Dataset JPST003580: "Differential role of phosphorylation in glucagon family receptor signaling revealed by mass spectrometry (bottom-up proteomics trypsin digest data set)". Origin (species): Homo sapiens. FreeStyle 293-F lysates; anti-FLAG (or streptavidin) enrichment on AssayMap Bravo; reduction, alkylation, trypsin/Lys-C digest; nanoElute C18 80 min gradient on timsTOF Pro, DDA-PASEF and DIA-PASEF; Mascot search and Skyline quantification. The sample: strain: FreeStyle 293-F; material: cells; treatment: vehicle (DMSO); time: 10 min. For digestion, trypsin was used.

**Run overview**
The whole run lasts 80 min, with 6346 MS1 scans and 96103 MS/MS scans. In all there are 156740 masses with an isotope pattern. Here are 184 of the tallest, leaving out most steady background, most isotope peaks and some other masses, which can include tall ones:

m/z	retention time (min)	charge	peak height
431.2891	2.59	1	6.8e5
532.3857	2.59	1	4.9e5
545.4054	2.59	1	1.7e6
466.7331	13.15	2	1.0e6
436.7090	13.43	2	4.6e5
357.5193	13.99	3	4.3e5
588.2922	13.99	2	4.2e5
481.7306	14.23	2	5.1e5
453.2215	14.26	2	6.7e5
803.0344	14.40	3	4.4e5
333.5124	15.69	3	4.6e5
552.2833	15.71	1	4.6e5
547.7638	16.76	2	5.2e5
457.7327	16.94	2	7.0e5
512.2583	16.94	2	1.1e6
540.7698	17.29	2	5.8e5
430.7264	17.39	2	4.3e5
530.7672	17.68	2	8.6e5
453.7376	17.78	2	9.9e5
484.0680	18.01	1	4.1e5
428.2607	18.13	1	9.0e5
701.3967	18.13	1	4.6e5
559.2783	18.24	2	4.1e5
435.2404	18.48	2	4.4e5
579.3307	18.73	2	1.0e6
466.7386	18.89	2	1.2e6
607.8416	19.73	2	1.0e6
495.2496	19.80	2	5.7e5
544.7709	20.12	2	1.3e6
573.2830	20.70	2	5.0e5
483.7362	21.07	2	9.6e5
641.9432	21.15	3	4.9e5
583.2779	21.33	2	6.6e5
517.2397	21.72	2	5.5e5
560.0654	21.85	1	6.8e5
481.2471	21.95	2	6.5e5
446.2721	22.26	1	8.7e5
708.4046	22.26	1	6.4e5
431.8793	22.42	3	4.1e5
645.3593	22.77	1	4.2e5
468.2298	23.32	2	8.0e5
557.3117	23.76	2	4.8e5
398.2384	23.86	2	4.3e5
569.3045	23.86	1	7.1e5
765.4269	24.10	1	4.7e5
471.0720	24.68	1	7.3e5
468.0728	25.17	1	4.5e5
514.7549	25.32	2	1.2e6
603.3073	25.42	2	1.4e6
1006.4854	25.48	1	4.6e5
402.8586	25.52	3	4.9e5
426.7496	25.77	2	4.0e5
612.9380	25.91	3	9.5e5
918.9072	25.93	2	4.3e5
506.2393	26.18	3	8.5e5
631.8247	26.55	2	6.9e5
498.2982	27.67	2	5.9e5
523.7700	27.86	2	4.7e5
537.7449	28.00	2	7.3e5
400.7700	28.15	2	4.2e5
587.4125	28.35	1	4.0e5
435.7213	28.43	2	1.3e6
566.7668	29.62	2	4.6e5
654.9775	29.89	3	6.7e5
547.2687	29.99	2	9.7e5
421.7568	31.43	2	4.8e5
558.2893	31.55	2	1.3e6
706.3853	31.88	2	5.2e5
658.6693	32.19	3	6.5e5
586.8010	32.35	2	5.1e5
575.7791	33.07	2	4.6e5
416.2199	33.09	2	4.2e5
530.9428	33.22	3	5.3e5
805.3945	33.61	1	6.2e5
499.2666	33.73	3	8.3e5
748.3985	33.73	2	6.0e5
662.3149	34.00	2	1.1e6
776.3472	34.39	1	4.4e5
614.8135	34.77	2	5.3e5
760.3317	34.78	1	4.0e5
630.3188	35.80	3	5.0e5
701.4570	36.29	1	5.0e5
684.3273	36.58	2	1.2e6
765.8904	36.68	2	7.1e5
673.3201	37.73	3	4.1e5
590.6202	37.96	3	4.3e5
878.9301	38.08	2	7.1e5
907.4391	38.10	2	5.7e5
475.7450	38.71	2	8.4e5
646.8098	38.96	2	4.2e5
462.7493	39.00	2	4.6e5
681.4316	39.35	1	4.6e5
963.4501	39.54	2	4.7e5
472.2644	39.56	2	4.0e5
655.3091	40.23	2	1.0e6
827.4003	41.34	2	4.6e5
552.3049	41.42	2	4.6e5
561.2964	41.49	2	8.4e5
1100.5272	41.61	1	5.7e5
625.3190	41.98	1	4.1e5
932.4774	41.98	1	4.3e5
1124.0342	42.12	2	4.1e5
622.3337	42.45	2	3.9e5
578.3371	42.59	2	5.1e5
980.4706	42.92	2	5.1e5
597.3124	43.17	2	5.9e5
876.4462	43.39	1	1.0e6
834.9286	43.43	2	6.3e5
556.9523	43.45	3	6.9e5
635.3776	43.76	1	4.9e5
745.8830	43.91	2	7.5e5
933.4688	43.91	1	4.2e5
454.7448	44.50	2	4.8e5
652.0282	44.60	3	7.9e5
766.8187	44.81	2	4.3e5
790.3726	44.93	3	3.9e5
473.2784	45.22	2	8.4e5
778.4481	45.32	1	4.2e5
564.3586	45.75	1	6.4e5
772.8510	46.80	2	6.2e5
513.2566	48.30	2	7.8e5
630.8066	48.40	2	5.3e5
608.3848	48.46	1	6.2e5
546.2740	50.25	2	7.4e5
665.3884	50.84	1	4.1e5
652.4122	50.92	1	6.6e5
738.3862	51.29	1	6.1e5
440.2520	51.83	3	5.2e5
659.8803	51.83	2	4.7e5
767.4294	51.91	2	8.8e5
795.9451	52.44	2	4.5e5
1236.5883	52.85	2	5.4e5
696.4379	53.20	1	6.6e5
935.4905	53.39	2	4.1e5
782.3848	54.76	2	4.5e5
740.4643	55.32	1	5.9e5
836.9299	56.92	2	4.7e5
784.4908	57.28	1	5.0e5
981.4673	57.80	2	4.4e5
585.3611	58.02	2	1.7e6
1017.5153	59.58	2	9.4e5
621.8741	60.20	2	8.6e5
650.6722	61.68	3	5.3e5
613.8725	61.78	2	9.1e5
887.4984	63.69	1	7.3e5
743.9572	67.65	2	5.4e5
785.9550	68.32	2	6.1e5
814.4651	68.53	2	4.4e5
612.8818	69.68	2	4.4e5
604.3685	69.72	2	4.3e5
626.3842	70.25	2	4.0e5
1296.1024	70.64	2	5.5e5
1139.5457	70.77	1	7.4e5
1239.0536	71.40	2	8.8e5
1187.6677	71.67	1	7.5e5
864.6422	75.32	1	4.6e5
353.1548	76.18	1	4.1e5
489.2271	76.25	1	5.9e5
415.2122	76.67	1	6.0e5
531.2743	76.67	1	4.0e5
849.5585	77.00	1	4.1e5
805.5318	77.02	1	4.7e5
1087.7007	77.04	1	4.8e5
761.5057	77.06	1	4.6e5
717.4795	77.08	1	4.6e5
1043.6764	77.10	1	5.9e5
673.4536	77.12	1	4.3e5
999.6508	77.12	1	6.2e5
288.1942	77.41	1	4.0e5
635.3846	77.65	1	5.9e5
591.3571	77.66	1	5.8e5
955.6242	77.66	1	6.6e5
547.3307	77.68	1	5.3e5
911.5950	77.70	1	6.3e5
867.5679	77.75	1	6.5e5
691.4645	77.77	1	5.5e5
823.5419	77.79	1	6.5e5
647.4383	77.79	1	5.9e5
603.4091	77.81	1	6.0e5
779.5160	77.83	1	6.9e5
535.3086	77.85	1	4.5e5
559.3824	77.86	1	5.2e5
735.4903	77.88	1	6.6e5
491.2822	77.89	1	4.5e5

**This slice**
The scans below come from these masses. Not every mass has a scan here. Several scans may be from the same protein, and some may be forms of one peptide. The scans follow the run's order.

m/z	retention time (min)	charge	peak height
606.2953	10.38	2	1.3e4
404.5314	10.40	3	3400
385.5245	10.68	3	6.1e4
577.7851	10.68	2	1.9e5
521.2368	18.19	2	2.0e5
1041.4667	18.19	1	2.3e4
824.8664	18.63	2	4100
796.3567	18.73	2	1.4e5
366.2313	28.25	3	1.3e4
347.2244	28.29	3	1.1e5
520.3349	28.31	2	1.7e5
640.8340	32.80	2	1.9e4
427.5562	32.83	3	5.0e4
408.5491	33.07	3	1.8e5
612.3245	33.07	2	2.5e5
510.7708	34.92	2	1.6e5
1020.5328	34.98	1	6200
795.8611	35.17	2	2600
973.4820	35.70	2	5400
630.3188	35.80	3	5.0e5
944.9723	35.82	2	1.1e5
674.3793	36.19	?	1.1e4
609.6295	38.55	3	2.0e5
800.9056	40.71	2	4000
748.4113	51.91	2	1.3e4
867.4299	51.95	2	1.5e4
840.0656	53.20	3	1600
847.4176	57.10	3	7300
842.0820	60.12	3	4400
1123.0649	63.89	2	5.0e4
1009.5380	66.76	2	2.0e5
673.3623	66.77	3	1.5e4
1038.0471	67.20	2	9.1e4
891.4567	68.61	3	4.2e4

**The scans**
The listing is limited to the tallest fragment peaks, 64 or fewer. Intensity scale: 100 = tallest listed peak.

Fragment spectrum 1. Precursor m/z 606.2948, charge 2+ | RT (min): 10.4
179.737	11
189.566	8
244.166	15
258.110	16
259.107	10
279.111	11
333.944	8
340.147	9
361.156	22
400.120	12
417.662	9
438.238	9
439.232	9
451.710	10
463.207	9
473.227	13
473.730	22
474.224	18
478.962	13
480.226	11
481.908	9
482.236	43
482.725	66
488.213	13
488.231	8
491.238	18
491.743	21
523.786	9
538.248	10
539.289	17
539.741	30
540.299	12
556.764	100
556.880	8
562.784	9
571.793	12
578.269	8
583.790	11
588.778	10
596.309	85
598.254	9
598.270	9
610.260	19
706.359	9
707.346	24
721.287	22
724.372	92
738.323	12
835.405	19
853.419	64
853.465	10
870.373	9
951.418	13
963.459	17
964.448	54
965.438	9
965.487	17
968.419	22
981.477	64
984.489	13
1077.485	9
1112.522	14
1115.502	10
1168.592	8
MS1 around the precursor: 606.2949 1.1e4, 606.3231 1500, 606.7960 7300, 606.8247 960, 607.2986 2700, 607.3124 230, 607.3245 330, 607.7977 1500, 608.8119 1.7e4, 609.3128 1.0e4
Putative peptide: VMQEQGTH[Carbamidomethyl]PK - probable
Identified fragments:
m/z 244.166: y2
m/z 438.238: y3
m/z 539.289: y4
m/z 596.309: y5
m/z 724.372: y6
m/z 853.419: y7
m/z 981.477: y8
m/z 491.238: y8++
m/z 1112.522: y9
m/z 556.764: y9++
m/z 488.213: b4
m/z 968.419: b8
m/z 706.359: y6-H2O
m/z 707.346: y6-NH3
m/z 835.405: y7-H2O
m/z 963.459: y8-H2O
m/z 964.448: y8-NH3
m/z 482.236: y8-H2O++
m/z 482.725: y8-NH3++
m/z 598.270: b5-H2O
m/z 951.418: b8-NH3
m/z 491.743: y8++ 13C

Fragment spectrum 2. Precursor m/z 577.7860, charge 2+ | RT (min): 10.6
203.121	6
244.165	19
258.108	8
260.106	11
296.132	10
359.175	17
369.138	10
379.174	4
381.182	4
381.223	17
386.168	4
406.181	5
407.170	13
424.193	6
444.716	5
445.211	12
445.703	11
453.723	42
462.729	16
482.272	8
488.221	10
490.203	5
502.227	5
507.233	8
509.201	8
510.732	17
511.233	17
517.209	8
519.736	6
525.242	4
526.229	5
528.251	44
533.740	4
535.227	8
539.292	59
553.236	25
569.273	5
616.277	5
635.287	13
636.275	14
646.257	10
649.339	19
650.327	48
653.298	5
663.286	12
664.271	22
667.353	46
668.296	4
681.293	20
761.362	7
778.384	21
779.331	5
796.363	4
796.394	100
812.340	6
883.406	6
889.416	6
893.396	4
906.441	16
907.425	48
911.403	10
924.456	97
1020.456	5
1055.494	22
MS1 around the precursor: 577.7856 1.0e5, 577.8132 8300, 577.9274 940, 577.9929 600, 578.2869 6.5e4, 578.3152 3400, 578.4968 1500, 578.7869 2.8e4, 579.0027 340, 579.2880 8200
Relative to scan 1, the neutral mass is about 57.02 Da lighter. Recurring here: that scan's b4 and y2. Moved by the same mass: that scan's b8 to 911.403, y3 to 381.223, y4 to 482.272, y5 to 539.292, y6 to 667.353.
Putative peptide: VMQEQGTHPK - confident
Identified fragments:
m/z 244.165: y2
m/z 381.223: y3
m/z 482.272: y4
m/z 539.292: y5
m/z 667.353: y6
m/z 796.394: y7
m/z 924.456: y8
m/z 462.729: y8++
m/z 1055.494: y9
m/z 528.251: y9++
m/z 359.175: b3
m/z 488.221: b4
m/z 616.277: b5
m/z 911.403: b8
m/z 649.339: y6-H2O
m/z 650.327: y6-NH3
m/z 778.384: y7-H2O
m/z 906.441: y8-H2O
m/z 907.425: y8-NH3
m/z 453.723: y8-H2O++
m/z 519.736: y9-NH3++
m/z 893.396: b8-H2O
m/z 203.121: a2
m/z 883.406: a8
m/z 569.273: precursor-NH3++
m/z 258.108: int QE
m/z 260.106: int MQ
m/z 386.168: int QEQ
m/z 424.193: int QGTH
m/z 517.209: int MQEQ

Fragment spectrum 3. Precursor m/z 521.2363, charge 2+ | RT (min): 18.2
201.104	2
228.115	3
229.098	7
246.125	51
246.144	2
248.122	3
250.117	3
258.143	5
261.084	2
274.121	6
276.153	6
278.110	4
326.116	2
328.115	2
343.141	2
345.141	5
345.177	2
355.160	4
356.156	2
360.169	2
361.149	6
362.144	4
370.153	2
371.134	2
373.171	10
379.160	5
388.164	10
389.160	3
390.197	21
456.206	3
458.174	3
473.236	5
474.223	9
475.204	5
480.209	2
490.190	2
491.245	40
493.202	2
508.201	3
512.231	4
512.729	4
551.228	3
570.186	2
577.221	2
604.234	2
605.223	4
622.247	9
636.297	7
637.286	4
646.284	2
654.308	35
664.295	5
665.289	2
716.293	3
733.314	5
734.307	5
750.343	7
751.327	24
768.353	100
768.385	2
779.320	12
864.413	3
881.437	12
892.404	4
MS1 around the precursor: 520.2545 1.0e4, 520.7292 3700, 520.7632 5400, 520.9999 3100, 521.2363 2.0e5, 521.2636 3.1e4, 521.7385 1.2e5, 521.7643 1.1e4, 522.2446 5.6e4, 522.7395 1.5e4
Putative peptide: C[Carbamidomethyl]INYTNEK - confident
Identified fragments:
m/z 276.153: y2
m/z 390.197: y3
m/z 491.245: y4
m/z 246.125: y4++
m/z 654.308: y5
m/z 768.353: y6
m/z 881.437: y7
m/z 274.121: b2
m/z 388.164: b3
m/z 551.228: b4
m/z 258.143: y2-H2O
m/z 373.171: y3-NH3
m/z 473.236: y4-H2O
m/z 474.223: y4-NH3
m/z 636.297: y5-H2O
m/z 637.286: y5-NH3
m/z 750.343: y6-H2O
m/z 751.327: y6-NH3
m/z 864.413: y7-NH3
m/z 370.153: b3-H2O
m/z 371.134: b3-NH3
m/z 360.169: a3
m/z 512.231: precursor-H2O++
m/z 345.141: int TNE
m/z 361.149: int NYT-H2O
m/z 379.160: int NYT
m/z 493.202: int NYTN
m/z 508.201: int YTNE
m/z 512.729: precursor-H2O++ 13C

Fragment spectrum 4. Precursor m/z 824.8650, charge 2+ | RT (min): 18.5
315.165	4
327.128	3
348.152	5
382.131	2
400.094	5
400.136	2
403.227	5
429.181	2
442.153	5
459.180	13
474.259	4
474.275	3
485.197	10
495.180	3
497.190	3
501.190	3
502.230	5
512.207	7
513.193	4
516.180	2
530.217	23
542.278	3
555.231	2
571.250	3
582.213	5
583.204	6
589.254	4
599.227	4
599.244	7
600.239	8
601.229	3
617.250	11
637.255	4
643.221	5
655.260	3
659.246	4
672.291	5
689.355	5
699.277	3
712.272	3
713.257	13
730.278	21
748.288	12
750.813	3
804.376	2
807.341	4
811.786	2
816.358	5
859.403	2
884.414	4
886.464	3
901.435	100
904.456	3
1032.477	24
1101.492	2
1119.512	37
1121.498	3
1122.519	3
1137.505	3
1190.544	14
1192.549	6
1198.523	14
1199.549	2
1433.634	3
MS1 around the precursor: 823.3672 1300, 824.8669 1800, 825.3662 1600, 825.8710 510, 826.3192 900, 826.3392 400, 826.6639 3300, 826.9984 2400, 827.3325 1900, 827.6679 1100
Putative peptide: none found

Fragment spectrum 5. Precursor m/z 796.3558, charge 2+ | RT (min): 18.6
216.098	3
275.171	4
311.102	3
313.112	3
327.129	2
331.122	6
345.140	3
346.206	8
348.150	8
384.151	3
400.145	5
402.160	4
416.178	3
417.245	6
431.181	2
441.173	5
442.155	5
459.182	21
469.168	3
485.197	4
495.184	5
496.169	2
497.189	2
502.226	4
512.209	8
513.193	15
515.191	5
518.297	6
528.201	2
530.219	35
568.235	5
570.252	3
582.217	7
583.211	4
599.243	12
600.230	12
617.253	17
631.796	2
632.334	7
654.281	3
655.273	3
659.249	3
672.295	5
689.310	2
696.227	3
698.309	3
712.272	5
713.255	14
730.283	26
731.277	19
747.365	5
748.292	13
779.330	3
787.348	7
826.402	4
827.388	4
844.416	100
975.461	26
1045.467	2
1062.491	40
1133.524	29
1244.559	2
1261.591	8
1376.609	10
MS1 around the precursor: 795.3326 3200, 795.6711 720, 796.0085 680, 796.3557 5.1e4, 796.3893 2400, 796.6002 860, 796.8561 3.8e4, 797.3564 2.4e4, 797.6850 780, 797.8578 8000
Putative peptide: NTDQASMPDNTAAQK - confident
Identified fragments:
m/z 275.171: y2
m/z 346.206: y3
m/z 417.245: y4
m/z 518.297: y5
m/z 632.334: y6
m/z 747.365: y7
m/z 844.416: y8
m/z 975.461: y9
m/z 1062.491: y10
m/z 1133.524: y11
m/z 1261.591: y12
m/z 1376.609: y13
m/z 216.098: b2
m/z 331.122: b3
m/z 459.182: b4
m/z 530.219: b5
m/z 617.253: b6
m/z 748.292: b7
m/z 826.402: y8-H2O
m/z 827.388: y8-NH3
m/z 1045.467: y10-NH3
m/z 1244.559: y12-NH3
m/z 313.112: b3-H2O
m/z 441.173: b4-H2O
m/z 442.155: b4-NH3
m/z 512.209: b5-H2O
m/z 513.193: b5-NH3
m/z 599.243: b6-H2O
m/z 600.230: b6-NH3
m/z 730.283: b7-H2O
m/z 731.277: b7-NH3
m/z 502.226: a5
m/z 787.348: precursor-H2O++
m/z 327.129: int PDN
m/z 345.140: int TDQ
m/z 402.160: int DQAS
m/z 416.178: int TDQA
m/z 570.252: int PDNTAA

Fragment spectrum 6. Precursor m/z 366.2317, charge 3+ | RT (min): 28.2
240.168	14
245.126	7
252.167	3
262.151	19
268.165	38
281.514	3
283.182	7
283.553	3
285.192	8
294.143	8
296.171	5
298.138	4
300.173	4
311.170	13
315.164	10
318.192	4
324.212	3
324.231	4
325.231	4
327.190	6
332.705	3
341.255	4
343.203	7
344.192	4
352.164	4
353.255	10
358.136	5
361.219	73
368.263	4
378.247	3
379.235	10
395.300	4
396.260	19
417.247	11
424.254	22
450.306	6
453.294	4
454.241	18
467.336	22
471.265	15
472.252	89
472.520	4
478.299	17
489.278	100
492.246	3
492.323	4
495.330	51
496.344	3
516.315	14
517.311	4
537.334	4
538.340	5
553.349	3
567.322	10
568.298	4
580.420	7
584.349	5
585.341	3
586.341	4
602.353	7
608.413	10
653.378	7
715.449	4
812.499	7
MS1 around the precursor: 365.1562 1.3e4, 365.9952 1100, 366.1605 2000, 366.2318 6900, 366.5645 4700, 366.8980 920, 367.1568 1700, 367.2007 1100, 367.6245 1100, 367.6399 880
Putative peptide: [Carbamidomethyl]-VKPLLQVSR - likely
Identified fragments:
m/z 262.151: y2
m/z 361.219: y3
m/z 489.278: y4
m/z 715.449: y6
m/z 812.499: y7
m/z 285.192: b2
m/z 495.330: b4
m/z 608.413: b5
m/z 245.126: y2-NH3
m/z 344.192: y3-NH3
m/z 471.265: y4-H2O
m/z 472.252: y4-NH3
m/z 584.349: y5-H2O
m/z 585.341: y5-NH3
m/z 268.165: b2-NH3
m/z 478.299: b4-NH3
m/z 467.336: a4
m/z 580.420: a5
m/z 315.164: int QVS
m/z 324.231: int PLL

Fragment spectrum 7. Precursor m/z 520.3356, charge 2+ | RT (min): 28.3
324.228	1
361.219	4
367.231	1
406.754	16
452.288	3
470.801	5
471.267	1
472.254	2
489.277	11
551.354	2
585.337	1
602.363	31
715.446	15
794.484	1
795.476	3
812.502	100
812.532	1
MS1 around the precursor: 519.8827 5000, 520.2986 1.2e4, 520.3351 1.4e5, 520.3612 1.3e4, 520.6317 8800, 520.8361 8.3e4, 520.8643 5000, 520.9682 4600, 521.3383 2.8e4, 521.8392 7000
Putative peptide: VKPLLQVSR - confident
Identified fragments:
m/z 361.219: y3
m/z 489.277: y4
m/z 602.363: y5
m/z 715.446: y6
m/z 812.502: y7
m/z 406.754: y7++
m/z 470.801: y8++
m/z 471.267: y4-H2O
m/z 472.254: y4-NH3
m/z 585.337: y5-NH3
m/z 794.484: y7-H2O
m/z 795.476: y7-NH3
m/z 324.228: int PLL
m/z 452.288: int PLLQ
m/z 551.354: int PLLQV

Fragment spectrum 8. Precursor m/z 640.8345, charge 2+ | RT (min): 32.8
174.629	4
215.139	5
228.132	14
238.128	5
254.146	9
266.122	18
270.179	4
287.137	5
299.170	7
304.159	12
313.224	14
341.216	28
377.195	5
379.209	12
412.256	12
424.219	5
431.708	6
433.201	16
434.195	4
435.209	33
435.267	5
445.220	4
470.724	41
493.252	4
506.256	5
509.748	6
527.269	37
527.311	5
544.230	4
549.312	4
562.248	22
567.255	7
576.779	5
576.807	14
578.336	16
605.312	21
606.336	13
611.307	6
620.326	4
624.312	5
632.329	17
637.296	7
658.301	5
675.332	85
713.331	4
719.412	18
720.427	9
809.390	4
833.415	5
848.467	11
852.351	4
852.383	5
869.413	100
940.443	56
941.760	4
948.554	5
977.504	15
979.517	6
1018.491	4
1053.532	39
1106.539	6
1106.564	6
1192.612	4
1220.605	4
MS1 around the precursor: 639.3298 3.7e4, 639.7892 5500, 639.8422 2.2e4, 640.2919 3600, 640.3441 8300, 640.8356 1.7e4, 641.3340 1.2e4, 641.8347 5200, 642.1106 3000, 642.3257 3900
Putative peptide: AGVLAH[Carbamidomethyl]LEEER - probable
Identified fragments:
m/z 304.159: y2
m/z 433.201: y3
m/z 562.248: y4
m/z 675.332: y5
m/z 869.413: y6
m/z 435.209: y6++
m/z 940.443: y7
m/z 470.724: y7++
m/z 1053.532: y8
m/z 527.269: y8++
m/z 576.807: y9++
m/z 605.312: y10++
m/z 228.132: b3
m/z 341.216: b4
m/z 412.256: b5
m/z 606.336: b6
m/z 719.412: b7
m/z 848.467: b8
m/z 977.504: b9
m/z 1106.539: b10
m/z 287.137: y2-NH3
m/z 544.230: y4-H2O
m/z 658.301: y5-NH3
m/z 852.383: y6-NH3
m/z 1192.612: y10-NH3
m/z 313.224: a4
m/z 578.336: a6
m/z 632.329: precursor-NH3++
m/z 238.128: int AH[Carbamidomethyl]-CO
m/z 266.122: int AH[Carbamidomethyl]
m/z 270.179: int GVL
m/z 379.209: int LAH[Carbamidomethyl]

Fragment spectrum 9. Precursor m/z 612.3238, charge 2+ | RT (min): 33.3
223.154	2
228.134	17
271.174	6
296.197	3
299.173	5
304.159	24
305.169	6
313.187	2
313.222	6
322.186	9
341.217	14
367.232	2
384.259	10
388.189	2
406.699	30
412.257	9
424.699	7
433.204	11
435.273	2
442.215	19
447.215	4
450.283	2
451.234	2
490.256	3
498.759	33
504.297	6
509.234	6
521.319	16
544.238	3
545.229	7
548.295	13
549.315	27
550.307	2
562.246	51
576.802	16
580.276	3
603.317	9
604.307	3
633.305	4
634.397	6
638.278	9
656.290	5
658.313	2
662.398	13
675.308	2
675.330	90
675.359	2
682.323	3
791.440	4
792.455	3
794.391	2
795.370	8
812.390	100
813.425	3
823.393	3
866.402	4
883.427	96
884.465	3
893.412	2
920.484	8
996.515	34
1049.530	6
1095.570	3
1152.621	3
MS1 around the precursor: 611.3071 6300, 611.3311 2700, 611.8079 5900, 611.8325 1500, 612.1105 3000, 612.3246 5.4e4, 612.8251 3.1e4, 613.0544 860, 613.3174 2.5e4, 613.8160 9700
Relative to scan 8, this peptide measures about 57.02 Da lighter. The peaks in common include scan 8's b3, b4, b5, y2, y3, y4 and y5. Moved by the same mass: that scan's b6 to 549.315, b7 to 662.398, b8 to 791.440, b9 to 920.484, b10 to 1049.530.
Putative peptide: AGVLAHLEEER - confident
Identified fragments:
m/z 304.159: y2
m/z 433.204: y3
m/z 562.246: y4
m/z 675.330: y5
m/z 812.390: y6
m/z 406.699: y6++
m/z 883.427: y7
m/z 442.215: y7++
m/z 996.515: y8
m/z 498.759: y8++
m/z 1095.570: y9
m/z 548.295: y9++
m/z 576.802: y10++
m/z 228.134: b3
m/z 341.217: b4
m/z 412.257: b5
m/z 549.315: b6
m/z 662.398: b7
m/z 791.440: b8
m/z 920.484: b9
m/z 1049.530: b10
m/z 544.238: y4-H2O
m/z 795.370: y6-NH3
m/z 866.402: y7-NH3
m/z 313.222: a4
m/z 384.259: a5
m/z 521.319: a6
m/z 603.317: precursor-H2O++
m/z 322.186: int LAH
m/z 435.273: int LAHL
m/z 509.234: int HLEE

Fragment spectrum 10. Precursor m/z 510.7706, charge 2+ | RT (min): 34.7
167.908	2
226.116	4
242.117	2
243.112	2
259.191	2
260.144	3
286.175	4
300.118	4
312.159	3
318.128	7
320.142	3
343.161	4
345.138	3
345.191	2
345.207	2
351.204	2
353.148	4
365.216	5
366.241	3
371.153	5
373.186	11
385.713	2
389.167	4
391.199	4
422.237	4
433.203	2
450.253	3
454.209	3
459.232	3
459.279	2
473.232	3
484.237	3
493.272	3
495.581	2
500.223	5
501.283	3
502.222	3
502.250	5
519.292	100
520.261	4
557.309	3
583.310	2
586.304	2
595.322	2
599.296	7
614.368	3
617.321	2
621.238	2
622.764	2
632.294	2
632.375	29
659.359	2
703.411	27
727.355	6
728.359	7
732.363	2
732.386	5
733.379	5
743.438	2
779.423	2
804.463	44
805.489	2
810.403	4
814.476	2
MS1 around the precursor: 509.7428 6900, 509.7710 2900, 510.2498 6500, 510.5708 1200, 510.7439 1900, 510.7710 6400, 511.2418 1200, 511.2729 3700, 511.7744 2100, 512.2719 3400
Putative peptide: SETALPGAFK - confident
Identified fragments:
m/z 365.216: y3
m/z 422.237: y4
m/z 519.292: y5
m/z 632.375: y6
m/z 703.411: y7
m/z 804.463: y8
m/z 318.128: b3
m/z 389.167: b4
m/z 502.250: b5
m/z 599.296: b6
m/z 727.355: b8
m/z 300.118: b3-H2O
m/z 371.153: b4-H2O
m/z 484.237: b5-H2O
m/z 226.116: int PGA
m/z 286.175: int TAL
m/z 373.186: int PGAF

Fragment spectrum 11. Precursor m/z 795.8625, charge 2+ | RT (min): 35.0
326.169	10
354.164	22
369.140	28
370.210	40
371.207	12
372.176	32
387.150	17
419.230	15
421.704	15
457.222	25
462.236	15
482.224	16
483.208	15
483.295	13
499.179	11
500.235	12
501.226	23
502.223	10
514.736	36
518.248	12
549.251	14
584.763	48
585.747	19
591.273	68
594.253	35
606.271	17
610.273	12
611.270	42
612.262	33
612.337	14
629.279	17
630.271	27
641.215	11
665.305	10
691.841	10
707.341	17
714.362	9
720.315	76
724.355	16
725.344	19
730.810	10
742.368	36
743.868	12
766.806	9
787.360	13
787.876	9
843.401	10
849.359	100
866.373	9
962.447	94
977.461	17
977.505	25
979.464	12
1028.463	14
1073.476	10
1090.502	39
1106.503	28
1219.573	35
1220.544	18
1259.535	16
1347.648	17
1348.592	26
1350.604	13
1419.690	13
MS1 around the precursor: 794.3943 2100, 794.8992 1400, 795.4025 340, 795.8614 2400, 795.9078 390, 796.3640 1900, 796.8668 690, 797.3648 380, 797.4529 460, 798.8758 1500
Putative peptide: ELEEQLEEEESAR - confident
Identified fragments:
m/z 462.236: y4
m/z 591.273: y5
m/z 720.315: y6
m/z 849.359: y7
m/z 962.447: y8
m/z 1090.502: y9
m/z 610.273: y10++
m/z 1348.592: y11
m/z 372.176: b3
m/z 501.226: b4
m/z 629.279: b5
m/z 742.368: b6
m/z 1073.476: y9-NH3
m/z 354.164: b3-H2O
m/z 483.208: b4-H2O
m/z 611.270: b5-H2O
m/z 612.262: b5-NH3
m/z 724.355: b6-H2O
m/z 725.344: b6-NH3
m/z 787.360: precursor-NH3++
m/z 369.140: int EEQ-H2O
m/z 387.150: int EEQ
m/z 500.235: int LEEQ

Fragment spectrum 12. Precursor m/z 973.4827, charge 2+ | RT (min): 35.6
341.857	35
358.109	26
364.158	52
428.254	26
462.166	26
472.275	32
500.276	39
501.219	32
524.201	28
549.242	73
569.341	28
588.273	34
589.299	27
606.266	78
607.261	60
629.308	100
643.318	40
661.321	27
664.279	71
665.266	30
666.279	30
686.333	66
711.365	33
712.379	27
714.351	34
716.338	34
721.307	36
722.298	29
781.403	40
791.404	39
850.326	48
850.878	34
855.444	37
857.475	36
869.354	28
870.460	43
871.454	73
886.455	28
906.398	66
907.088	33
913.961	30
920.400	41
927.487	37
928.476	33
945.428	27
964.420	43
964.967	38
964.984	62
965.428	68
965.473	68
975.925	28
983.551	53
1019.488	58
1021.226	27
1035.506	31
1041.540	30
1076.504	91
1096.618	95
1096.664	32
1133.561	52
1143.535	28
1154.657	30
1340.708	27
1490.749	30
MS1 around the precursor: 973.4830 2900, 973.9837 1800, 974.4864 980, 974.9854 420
Putative peptide: no peptide assigned

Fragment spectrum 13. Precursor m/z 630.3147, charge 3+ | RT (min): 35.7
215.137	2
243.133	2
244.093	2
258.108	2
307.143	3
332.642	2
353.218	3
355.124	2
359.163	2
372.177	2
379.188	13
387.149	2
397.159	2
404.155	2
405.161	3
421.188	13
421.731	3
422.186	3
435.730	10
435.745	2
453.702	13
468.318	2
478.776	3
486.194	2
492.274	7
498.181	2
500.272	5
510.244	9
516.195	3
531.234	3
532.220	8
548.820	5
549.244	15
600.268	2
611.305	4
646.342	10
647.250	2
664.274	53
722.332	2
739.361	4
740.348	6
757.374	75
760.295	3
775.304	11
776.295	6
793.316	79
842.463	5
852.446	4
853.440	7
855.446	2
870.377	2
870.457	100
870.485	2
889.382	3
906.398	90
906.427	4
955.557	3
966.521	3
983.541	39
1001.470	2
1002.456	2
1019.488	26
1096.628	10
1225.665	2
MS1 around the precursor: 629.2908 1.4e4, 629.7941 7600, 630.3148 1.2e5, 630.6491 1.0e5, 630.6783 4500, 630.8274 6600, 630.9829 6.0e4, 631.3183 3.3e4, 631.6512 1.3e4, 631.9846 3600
Putative peptide: KLEEEQIILEDQNC[Carbamidomethyl]K - confident
Identified fragments:
m/z 307.143: y2
m/z 421.188: y3
m/z 549.244: y4
m/z 664.274: y5
m/z 332.642: y5++
m/z 793.316: y6
m/z 397.159: y6++
m/z 906.398: y7
m/z 453.702: y7++
m/z 1019.488: y8
m/z 510.244: y8++
m/z 500.272: b4
m/z 757.374: b6
m/z 379.188: b6++
m/z 870.457: b7
m/z 435.730: b7++
m/z 983.541: b8
m/z 492.274: b8++
m/z 1096.628: b9
m/z 548.820: b9++
m/z 1225.665: b10
m/z 404.155: y3-NH3
m/z 531.234: y4-H2O
m/z 532.220: y4-NH3
m/z 647.250: y5-NH3
m/z 775.304: y6-H2O
m/z 776.295: y6-NH3
m/z 889.382: y7-NH3
m/z 1001.470: y8-H2O
m/z 1002.456: y8-NH3
m/z 353.218: b3-H2O
m/z 611.305: b5-H2O
m/z 739.361: b6-H2O
m/z 740.348: b6-NH3
m/z 852.446: b7-H2O
m/z 853.440: b7-NH3
m/z 966.521: b8-NH3
m/z 842.463: a7
m/z 215.137: int LE-CO
m/z 243.133: int LE
m/z 244.093: int DQ
m/z 258.108: int EQ
m/z 372.177: int LEE
m/z 387.149: int EEQ
m/z 468.318: int QIIL
m/z 516.195: int EEEQ

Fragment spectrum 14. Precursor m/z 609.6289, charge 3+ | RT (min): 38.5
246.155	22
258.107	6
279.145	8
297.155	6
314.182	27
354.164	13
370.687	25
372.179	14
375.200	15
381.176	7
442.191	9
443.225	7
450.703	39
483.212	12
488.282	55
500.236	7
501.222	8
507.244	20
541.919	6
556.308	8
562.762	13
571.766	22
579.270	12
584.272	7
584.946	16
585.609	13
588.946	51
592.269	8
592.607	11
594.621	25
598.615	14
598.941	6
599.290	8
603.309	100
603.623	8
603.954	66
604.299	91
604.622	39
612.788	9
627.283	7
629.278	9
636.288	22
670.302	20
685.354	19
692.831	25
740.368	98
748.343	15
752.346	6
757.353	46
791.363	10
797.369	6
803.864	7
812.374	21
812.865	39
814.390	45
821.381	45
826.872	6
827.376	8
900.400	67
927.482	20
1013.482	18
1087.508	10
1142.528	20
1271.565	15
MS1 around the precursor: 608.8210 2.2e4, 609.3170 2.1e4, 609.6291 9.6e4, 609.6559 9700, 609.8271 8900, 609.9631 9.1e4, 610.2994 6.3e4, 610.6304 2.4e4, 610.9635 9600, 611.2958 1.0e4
Putative peptide: [Carbamidomethyl]-KQELEEIC[Carbamidomethyl]HDLEAR - likely; or K[Carbamidomethyl]QELEEIC[Carbamidomethyl]HDLEAR - unlikely
The site of the modification is ambiguous.
Identified fragments for the first candidate:
m/z 246.155: y2
m/z 375.200: y3
m/z 488.282: y4
m/z 603.309: y5
m/z 740.368: y6
m/z 370.687: y6++
m/z 900.400: y7
m/z 450.703: y7++
m/z 1013.482: y8
m/z 507.244: y8++
m/z 1142.528: y9
m/z 571.766: y9++
m/z 1271.565: y10
m/z 636.288: y10++
m/z 692.831: y11++
m/z 757.353: y12++
m/z 821.381: y13++
m/z 314.182: b2
m/z 443.225: b3
m/z 556.308: b4
m/z 685.354: b5
m/z 814.390: b6
m/z 927.482: b7
m/z 1087.508: b8
m/z 612.788: b9++
m/z 670.302: b10++
m/z 791.363: b12++
m/z 442.191: y7-NH3++
m/z 562.762: y9-H2O++
m/z 627.283: y10-H2O++
m/z 748.343: y12-H2O++
m/z 812.374: y13-H2O++
m/z 812.865: y13-NH3++
m/z 297.155: b2-NH3
m/z 797.369: b6-NH3
m/z 603.623: precursor-H2O+++
m/z 603.954: precursor-NH3+++
m/z 258.107: int QE
m/z 354.164: int ELE-H2O
m/z 372.179: int ELE
m/z 500.236: int QELE
m/z 501.222: int ELEE

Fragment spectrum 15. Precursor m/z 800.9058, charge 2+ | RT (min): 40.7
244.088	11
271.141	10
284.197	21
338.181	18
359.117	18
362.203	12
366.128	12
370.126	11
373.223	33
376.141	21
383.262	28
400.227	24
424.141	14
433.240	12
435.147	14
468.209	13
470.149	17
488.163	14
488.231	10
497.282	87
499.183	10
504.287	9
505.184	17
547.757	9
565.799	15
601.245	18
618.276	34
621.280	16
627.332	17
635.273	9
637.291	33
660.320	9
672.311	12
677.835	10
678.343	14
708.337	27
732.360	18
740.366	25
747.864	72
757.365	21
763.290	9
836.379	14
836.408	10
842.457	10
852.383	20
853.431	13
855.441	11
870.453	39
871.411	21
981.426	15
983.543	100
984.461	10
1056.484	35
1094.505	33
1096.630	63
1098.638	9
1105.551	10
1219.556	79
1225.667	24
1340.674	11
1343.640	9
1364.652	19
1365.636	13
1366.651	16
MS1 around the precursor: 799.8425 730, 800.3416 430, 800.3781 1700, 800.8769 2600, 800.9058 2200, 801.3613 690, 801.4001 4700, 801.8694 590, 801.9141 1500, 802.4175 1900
Compared with scan 13, the neutral mass is about 288.13 Da lighter. The peaks in common include scan 13's b6, b7, b8, b9 and b10. Moved by the same mass: scan 13's y5 to 376.141 (y3 here), y6 to 505.184 (y4 here), y7 to 618.276 (y5 here).
Putative peptide: KLEEEQIILEDQN - confident
Identified fragments:
m/z 376.141: y3
m/z 505.184: y4
m/z 618.276: y5
m/z 757.365: b6
m/z 870.453: b7
m/z 983.543: b8
m/z 1096.630: b9
m/z 1225.667: b10
m/z 1340.674: b11
m/z 244.088: y2-NH3
m/z 359.117: y3-NH3
m/z 488.163: y4-NH3
m/z 601.245: y5-NH3
m/z 853.431: b7-NH3
m/z 842.457: a7

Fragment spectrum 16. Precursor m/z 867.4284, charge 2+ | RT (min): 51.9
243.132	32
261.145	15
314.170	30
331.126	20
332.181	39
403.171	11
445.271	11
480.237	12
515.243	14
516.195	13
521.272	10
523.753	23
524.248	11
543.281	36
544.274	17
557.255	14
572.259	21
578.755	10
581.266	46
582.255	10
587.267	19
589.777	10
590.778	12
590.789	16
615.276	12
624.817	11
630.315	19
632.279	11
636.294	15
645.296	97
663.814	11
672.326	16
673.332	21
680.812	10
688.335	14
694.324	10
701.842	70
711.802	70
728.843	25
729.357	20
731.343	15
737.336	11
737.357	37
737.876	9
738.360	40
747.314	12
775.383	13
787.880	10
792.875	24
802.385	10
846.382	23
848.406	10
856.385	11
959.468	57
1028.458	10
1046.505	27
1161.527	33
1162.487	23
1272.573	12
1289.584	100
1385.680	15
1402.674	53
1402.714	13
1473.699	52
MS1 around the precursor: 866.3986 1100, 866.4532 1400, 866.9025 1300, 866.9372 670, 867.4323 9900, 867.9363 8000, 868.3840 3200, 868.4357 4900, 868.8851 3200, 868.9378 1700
Putative peptide: KLEGDSTDLSDQIAEL - confident
Identified fragments:
m/z 261.145: y2
m/z 332.181: y3
m/z 445.271: y4
m/z 775.383: y7
m/z 543.281: b5
m/z 630.315: b6
m/z 846.382: b8
m/z 959.468: b9
m/z 480.237: b9++
m/z 1046.505: b10
m/z 523.753: b10++
m/z 1161.527: b11
m/z 581.266: b11++
m/z 1289.584: b12
m/z 645.296: b12++
m/z 1402.674: b13
m/z 701.842: b13++
m/z 1473.699: b14
m/z 737.357: b14++
m/z 243.132: y2-H2O
m/z 314.170: y3-H2O
m/z 515.243: b10-NH3++
m/z 572.259: b11-H2O++
m/z 636.294: b12-H2O++
m/z 728.843: b14-NH3++
m/z 792.875: b15-H2O++
m/z 331.126: int SDQ

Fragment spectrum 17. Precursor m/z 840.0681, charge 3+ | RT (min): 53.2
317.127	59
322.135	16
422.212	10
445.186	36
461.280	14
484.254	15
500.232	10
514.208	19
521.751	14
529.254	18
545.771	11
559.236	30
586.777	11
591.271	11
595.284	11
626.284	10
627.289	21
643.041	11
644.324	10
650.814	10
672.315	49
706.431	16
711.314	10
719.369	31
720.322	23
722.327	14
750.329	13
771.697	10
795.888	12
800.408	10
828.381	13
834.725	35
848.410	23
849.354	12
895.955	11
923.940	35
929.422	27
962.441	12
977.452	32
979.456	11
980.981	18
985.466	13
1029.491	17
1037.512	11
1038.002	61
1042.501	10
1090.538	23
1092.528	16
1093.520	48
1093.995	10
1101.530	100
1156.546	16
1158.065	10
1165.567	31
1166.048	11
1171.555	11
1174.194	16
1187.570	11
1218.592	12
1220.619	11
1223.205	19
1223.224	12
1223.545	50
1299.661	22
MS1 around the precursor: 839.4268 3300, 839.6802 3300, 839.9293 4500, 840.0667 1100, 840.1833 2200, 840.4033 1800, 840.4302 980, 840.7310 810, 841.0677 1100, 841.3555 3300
Putative peptide: [Carbamidomethyl]-KMQQNIQELEEQLEEEESAR - unlikely
Identified fragments:
m/z 591.271: y5
m/z 720.322: y6
m/z 849.354: y7
m/z 962.441: y8
m/z 1101.530: y18++
m/z 800.408: b6
m/z 529.254: b8++
m/z 1299.661: b10
m/z 1093.520: b17++
m/z 722.327: y12-H2O++
m/z 1092.528: y18-H2O++
m/z 484.254: int QQNI
m/z 500.232: int QELE

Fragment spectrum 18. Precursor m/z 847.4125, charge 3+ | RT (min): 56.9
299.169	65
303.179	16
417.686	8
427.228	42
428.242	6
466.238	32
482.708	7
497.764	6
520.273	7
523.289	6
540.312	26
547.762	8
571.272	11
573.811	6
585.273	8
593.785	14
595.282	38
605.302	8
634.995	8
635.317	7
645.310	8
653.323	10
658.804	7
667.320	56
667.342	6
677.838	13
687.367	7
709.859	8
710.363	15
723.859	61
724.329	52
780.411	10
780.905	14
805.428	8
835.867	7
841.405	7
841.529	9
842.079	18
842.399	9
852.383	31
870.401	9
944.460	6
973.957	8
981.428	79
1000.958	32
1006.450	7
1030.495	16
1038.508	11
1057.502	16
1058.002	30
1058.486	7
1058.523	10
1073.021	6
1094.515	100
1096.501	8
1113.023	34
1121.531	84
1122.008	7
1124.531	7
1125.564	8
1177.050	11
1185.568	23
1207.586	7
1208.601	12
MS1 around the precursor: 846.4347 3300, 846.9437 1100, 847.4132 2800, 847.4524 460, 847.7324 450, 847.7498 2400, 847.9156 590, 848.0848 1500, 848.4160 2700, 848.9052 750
Putative peptide: [Carbamidomethyl]-LQQLFNHTM[Oxidation]FILEQEEYQR - likely
Identified fragments:
m/z 303.179: y2
m/z 466.238: y3
m/z 595.282: y4
m/z 724.329: y5
m/z 852.383: y6
m/z 981.428: y7
m/z 1094.515: y8
m/z 547.762: y8++
m/z 1207.586: y9
m/z 677.838: y10++
m/z 870.401: y13++
m/z 1000.958: y15++
m/z 1057.502: y16++
m/z 1121.531: y17++
m/z 1185.568: y18++
m/z 299.169: b2
m/z 427.228: b3
m/z 540.312: b4
m/z 520.273: b8++
m/z 593.785: b9++
m/z 667.320: b10++
m/z 723.859: b11++
m/z 780.411: b12++
m/z 417.686: y6-H2O++
m/z 482.708: y7-NH3++
m/z 1113.023: y17-NH3++
m/z 1177.050: y18-NH3++
m/z 523.289: b4-NH3
m/z 585.273: b9-NH3++
m/z 658.804: b10-NH3++
m/z 841.405: precursor-H2O+++
m/z 1058.002: y16++ 13C

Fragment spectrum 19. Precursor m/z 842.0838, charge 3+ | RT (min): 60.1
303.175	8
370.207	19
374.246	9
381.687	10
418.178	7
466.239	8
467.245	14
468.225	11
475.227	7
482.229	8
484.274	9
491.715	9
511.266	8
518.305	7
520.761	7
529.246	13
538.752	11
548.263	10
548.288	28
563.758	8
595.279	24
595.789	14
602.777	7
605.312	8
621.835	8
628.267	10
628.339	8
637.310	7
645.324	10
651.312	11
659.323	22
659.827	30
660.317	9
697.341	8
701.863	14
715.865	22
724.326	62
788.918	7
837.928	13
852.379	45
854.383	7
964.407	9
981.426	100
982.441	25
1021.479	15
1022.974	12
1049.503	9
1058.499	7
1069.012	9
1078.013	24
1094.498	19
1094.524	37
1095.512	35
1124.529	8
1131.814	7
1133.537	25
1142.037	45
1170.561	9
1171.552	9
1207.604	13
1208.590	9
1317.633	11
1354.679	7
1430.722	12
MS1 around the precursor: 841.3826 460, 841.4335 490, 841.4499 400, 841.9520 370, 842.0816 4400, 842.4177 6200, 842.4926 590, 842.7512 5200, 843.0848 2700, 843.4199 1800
Putative peptide: LQQLFNH[Carbamidomethyl]TMFILEQEEYQR - possible; or LQQLFNHTM[Carbamidomethyl]FILEQEEYQR - unlikely
The site of the modification is ambiguous.
Identified fragments for the first candidate:
m/z 303.175: y2
m/z 466.239: y3
m/z 595.279: y4
m/z 724.326: y5
m/z 852.379: y6
m/z 981.426: y7
m/z 1094.524: y8
m/z 1207.604: y9
m/z 1354.679: y10
m/z 1021.479: y15++
m/z 1078.013: y16++
m/z 1142.037: y17++
m/z 370.207: b3
m/z 1170.561: b9
m/z 1317.633: b10
m/z 659.323: b10++
m/z 1430.722: b11
m/z 715.865: b11++
m/z 418.178: y6-NH3++
m/z 964.407: y7-NH3
m/z 538.752: y8-H2O++
m/z 595.789: y9-NH3++
m/z 1069.012: y16-H2O++
m/z 1133.537: y17-NH3++
m/z 511.266: b8-H2O++
m/z 374.246: int FIL
m/z 484.274: int ILEQ
m/z 659.827: b10++ 13C

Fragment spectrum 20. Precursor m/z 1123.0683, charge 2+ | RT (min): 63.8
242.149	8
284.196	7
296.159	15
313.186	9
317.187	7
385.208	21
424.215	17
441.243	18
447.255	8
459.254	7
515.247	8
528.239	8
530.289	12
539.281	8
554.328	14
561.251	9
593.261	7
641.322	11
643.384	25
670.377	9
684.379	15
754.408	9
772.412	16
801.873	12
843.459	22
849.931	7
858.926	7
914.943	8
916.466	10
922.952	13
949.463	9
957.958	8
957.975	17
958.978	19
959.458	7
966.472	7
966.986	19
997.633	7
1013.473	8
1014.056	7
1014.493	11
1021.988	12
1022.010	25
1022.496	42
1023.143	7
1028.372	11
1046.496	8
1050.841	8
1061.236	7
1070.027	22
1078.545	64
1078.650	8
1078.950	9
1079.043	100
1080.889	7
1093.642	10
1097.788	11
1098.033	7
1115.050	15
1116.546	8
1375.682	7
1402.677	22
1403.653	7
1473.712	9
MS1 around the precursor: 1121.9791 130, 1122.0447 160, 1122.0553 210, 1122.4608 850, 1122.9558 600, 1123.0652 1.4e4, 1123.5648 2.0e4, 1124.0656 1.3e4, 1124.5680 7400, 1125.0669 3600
Against scan 16, this peptide measures about 511.28 Da heavier. The peaks in common include scan 16's b9, b10, b13 and b14. Moved by the same mass: that scan's y2 to 772.412 (y7 here), y3 to 843.459 (y8 here).
Putative peptide: KLEGDSTDLSDQIAELQAQIA - probable
Identified fragments:
m/z 530.289: y5
m/z 643.384: y6
m/z 772.412: y7
m/z 843.459: y8
m/z 959.458: b9
m/z 1046.496: b10
m/z 1402.677: b13
m/z 1473.712: b14
m/z 801.873: b15++
m/z 957.975: b18++
m/z 1021.988: b19++
m/z 1078.545: b20++
m/z 313.186: y3-H2O
m/z 385.208: y4-NH3
m/z 754.408: y7-H2O
m/z 515.247: b10-NH3++
m/z 949.463: b18-NH3++
m/z 1013.473: b19-NH3++
m/z 1070.027: b20-NH3++
m/z 441.243: int LQAQ
m/z 1079.043: b20++ 13C

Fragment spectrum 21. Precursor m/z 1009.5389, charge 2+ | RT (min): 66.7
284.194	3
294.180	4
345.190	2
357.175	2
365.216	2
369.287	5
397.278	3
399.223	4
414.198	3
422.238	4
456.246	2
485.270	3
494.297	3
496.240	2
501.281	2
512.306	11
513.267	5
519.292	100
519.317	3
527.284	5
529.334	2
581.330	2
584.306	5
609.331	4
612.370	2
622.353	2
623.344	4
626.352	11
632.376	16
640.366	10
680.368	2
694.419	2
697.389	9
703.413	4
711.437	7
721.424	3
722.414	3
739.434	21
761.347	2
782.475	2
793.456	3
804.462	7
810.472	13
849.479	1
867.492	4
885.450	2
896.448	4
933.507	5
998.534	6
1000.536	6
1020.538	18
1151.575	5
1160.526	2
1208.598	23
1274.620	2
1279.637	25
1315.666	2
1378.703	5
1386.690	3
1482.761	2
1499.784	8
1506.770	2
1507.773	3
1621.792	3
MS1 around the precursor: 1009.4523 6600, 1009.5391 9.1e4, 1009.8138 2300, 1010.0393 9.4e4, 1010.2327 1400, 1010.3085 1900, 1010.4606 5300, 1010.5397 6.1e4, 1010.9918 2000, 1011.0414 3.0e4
Relative to scan 10, this peptide measures about 997.54 Da heavier. Shared peaks include scan 10's y3, y4, y5, y6, y7 and y8. Moved by the same mass: that scan's b3 to 1315.666 (b13 here), b4 to 1386.690 (b14 here), b5 to 1499.784 (b15 here).
Putative peptide: IIGLDQVAGMSETALPGAFK - confident
Identified fragments:
m/z 294.180: y2
m/z 365.216: y3
m/z 422.238: y4
m/z 519.292: y5
m/z 632.376: y6
m/z 703.413: y7
m/z 804.462: y8
m/z 933.507: y9
m/z 1020.538: y10
m/z 1151.575: y11
m/z 1208.598: y12
m/z 1279.637: y13
m/z 1378.703: y14
m/z 1506.770: y15
m/z 1621.792: y16
m/z 896.448: y18++
m/z 284.194: b3
m/z 397.278: b4
m/z 512.306: b5
m/z 640.366: b6
m/z 739.434: b7
m/z 810.472: b8
m/z 867.492: b9
m/z 998.534: b10
m/z 1315.666: b13
m/z 1386.690: b14
m/z 1499.784: b15
m/z 494.297: b5-H2O
m/z 622.353: b6-H2O
m/z 623.344: b6-NH3
m/z 721.424: b7-H2O
m/z 722.414: b7-NH3
m/z 849.479: b9-H2O
m/z 1482.761: b15-NH3
m/z 369.287: a4
m/z 612.370: a6
m/z 711.437: a7
m/z 782.475: a8
m/z 1000.536: precursor-H2O++
m/z 357.175: int LDQ
m/z 399.223: int IGLD
m/z 414.198: int GLDQ
m/z 456.246: int LDQV
m/z 1507.773: y15 13C

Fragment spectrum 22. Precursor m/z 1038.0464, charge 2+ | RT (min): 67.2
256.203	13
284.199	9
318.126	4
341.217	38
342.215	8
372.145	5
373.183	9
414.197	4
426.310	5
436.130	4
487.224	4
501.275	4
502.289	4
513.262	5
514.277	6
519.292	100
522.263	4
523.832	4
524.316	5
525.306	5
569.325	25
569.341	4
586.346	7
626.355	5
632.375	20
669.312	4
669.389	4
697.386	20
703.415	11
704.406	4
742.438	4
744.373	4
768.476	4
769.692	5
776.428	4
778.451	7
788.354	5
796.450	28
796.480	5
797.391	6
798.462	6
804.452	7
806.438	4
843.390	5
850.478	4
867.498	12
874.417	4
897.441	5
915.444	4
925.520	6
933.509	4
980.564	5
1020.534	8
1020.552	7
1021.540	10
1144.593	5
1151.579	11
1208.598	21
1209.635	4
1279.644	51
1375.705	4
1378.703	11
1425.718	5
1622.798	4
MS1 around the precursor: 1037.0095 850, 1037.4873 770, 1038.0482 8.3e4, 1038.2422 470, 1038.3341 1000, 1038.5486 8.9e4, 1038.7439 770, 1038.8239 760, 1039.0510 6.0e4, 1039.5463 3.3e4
Against scan 21, this peptide measures about 57.01 Da heavier. Recurring here: scan 21's y7, y8, y9, y10, y11, y12, y13 and y14. Moved by the same mass: that scan's b3 to 341.217, b5 to 569.325, b6 to 697.386, b7 to 796.450, b8 to 867.498.
Putative peptide: [Carbamidomethyl]-IIGLDQVAGMSETALPGAFK - likely
Identified fragments:
m/z 519.292: y5
m/z 632.375: y6
m/z 703.415: y7
m/z 804.452: y8
m/z 933.509: y9
m/z 1020.534: y10
m/z 1151.579: y11
m/z 1208.598: y12
m/z 1279.644: y13
m/z 1378.703: y14
m/z 284.199: b2
m/z 341.217: b3
m/z 569.325: b5
m/z 697.386: b6
m/z 796.450: b7
m/z 867.498: b8
m/z 778.451: b7-H2O
m/z 850.478: b8-NH3
m/z 1425.718: b14-H2O
m/z 256.203: a2
m/z 669.389: a6
m/z 414.197: int GLDQ
m/z 1021.540: y10 13C

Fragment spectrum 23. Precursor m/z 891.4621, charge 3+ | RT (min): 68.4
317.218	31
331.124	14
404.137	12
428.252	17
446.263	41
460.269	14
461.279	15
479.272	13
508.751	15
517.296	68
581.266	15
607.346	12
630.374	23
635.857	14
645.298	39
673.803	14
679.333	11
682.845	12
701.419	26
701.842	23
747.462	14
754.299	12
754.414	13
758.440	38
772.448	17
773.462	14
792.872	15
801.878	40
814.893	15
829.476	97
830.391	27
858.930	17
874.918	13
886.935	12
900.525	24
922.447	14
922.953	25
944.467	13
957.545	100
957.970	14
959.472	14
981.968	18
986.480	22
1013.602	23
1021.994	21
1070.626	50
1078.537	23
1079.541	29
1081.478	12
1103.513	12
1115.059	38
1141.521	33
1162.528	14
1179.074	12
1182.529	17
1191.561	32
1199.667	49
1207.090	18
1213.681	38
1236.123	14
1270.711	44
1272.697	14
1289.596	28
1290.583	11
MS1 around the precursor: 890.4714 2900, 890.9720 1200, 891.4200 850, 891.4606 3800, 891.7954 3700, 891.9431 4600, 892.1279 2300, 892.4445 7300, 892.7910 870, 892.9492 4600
Compared with scan 20, this peptide measures about 427.24 Da heavier. Shared peaks include that scan's b9, b15++, b18++, b19++ and b20++. Moved by the same mass: scan 20's y5 to 957.545 (y8 here), y6 to 1070.626 (y9 here), y7 to 1199.667 (y10 here), y8 to 1270.711 (y11 here).
Putative peptide: KLEGDSTDLSDQIAELQAQIAE[Carbamidomethyl]LK - likely; or KLEGDSTDLSDQIAELQAQIAELK[Carbamidomethyl] - unlikely
The site of the modification is ambiguous.
Identified fragments for the first candidate:
m/z 446.263: y3
m/z 517.296: y4
m/z 630.374: y5
m/z 758.440: y6
m/z 829.476: y7
m/z 957.545: y8
m/z 479.272: y8++
m/z 1070.626: y9
m/z 1199.667: y10
m/z 1270.711: y11
m/z 635.857: y11++
m/z 428.252: b4
m/z 959.472: b9
m/z 581.266: b11++
m/z 1289.596: b12
m/z 645.298: b12++
m/z 701.842: b13++
m/z 801.878: b15++
m/z 922.447: b17++
m/z 957.970: b18++
m/z 1021.994: b19++
m/z 1078.537: b20++
m/z 1207.090: b22++
m/z 792.872: b15-H2O++
m/z 331.124: int SDQ
m/z 922.953: b17++ 13C

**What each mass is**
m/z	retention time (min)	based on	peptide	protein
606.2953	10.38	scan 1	VMQEQGTH[Carbamidomethyl]PK	MYH9
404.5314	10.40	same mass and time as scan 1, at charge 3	VMQEQGTH[Carbamidomethyl]PK	MYH9
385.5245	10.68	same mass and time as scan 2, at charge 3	VMQEQGTHPK	MYH9
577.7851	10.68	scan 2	VMQEQGTHPK	MYH9
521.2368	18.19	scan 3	C[Carbamidomethyl]INYTNEK	MYH9 (or a close relative)
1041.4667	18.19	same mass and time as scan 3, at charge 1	C[Carbamidomethyl]INYTNEK	MYH9 (or a close relative)
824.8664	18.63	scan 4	no label	-
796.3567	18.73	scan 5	NTDQASMPDNTAAQK	MYH9 (or a close relative)
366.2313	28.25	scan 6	[Carbamidomethyl]-VKPLLQVSR (uncertain)	MYH9, if the peptide is right
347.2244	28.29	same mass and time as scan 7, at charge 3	VKPLLQVSR	MYH9
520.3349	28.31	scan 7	VKPLLQVSR	MYH9
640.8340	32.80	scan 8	AGVLAH[Carbamidomethyl]LEEER	MYH9 (or a close relative)
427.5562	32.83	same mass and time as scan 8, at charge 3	AGVLAH[Carbamidomethyl]LEEER	MYH9 (or a close relative)
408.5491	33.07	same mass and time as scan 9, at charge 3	AGVLAHLEEER	MYH9 (or a close relative)
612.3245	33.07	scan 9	AGVLAHLEEER	MYH9 (or a close relative)
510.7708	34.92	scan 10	SETALPGAFK	MYH9
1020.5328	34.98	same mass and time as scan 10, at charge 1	SETALPGAFK	MYH9
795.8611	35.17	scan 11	ELEEQLEEEESAR	MYH9
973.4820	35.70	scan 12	no label	-
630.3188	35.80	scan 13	KLEEEQIILEDQNC[Carbamidomethyl]K	MYH9
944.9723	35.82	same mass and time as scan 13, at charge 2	KLEEEQIILEDQNC[Carbamidomethyl]K	MYH9
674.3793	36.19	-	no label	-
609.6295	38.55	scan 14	[Carbamidomethyl]-KQELEEIC[Carbamidomethyl]HDLEAR (site uncertain)	MYH9
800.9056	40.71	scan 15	KLEEEQIILEDQN	MYH9
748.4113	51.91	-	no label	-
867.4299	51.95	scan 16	KLEGDSTDLSDQIAEL	MYH9
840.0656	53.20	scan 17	[Carbamidomethyl]-KMQQNIQELEEQLEEEESAR (only a guess)	MYH9, if the peptide is right
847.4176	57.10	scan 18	[Carbamidomethyl]-LQQLFNHTM[Oxidation]FILEQEEYQR (uncertain)	MYH9 (or a close relative), if the peptide is right
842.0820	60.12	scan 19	LQQLFNH[Carbamidomethyl]TMFILEQEEYQR (uncertain)	MYH9 (or a close relative), if the peptide is right
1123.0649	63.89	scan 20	KLEGDSTDLSDQIAELQAQIA	MYH9
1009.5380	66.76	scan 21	IIGLDQVAGMSETALPGAFK	MYH9
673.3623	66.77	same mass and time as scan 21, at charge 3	IIGLDQVAGMSETALPGAFK	MYH9
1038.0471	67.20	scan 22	[Carbamidomethyl]-IIGLDQVAGMSETALPGAFK (uncertain)	MYH9, if the peptide is right
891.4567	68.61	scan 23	KLEGDSTDLSDQIAELQAQIAE[Carbamidomethyl]LK (uncertain)	MYH9, if the peptide is right

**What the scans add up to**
- Scans 1, 2, 3, 5, 7, 8, 9, 10, 11, 13, 14, 15, 16, 20 and 21: 13 peptides of Myosin-9 (MYH9, P35579). These scans cover residues 359-373, 468-475, 546-555, 618-637, 765-775, 834-842, 910-923, 947-959, 975-989 and 1052-1072 of its 1960 residues. 3 of the peptides could also come from a close relative. Scans 6, 17, 18, 19, 22 and 23 may belong here too.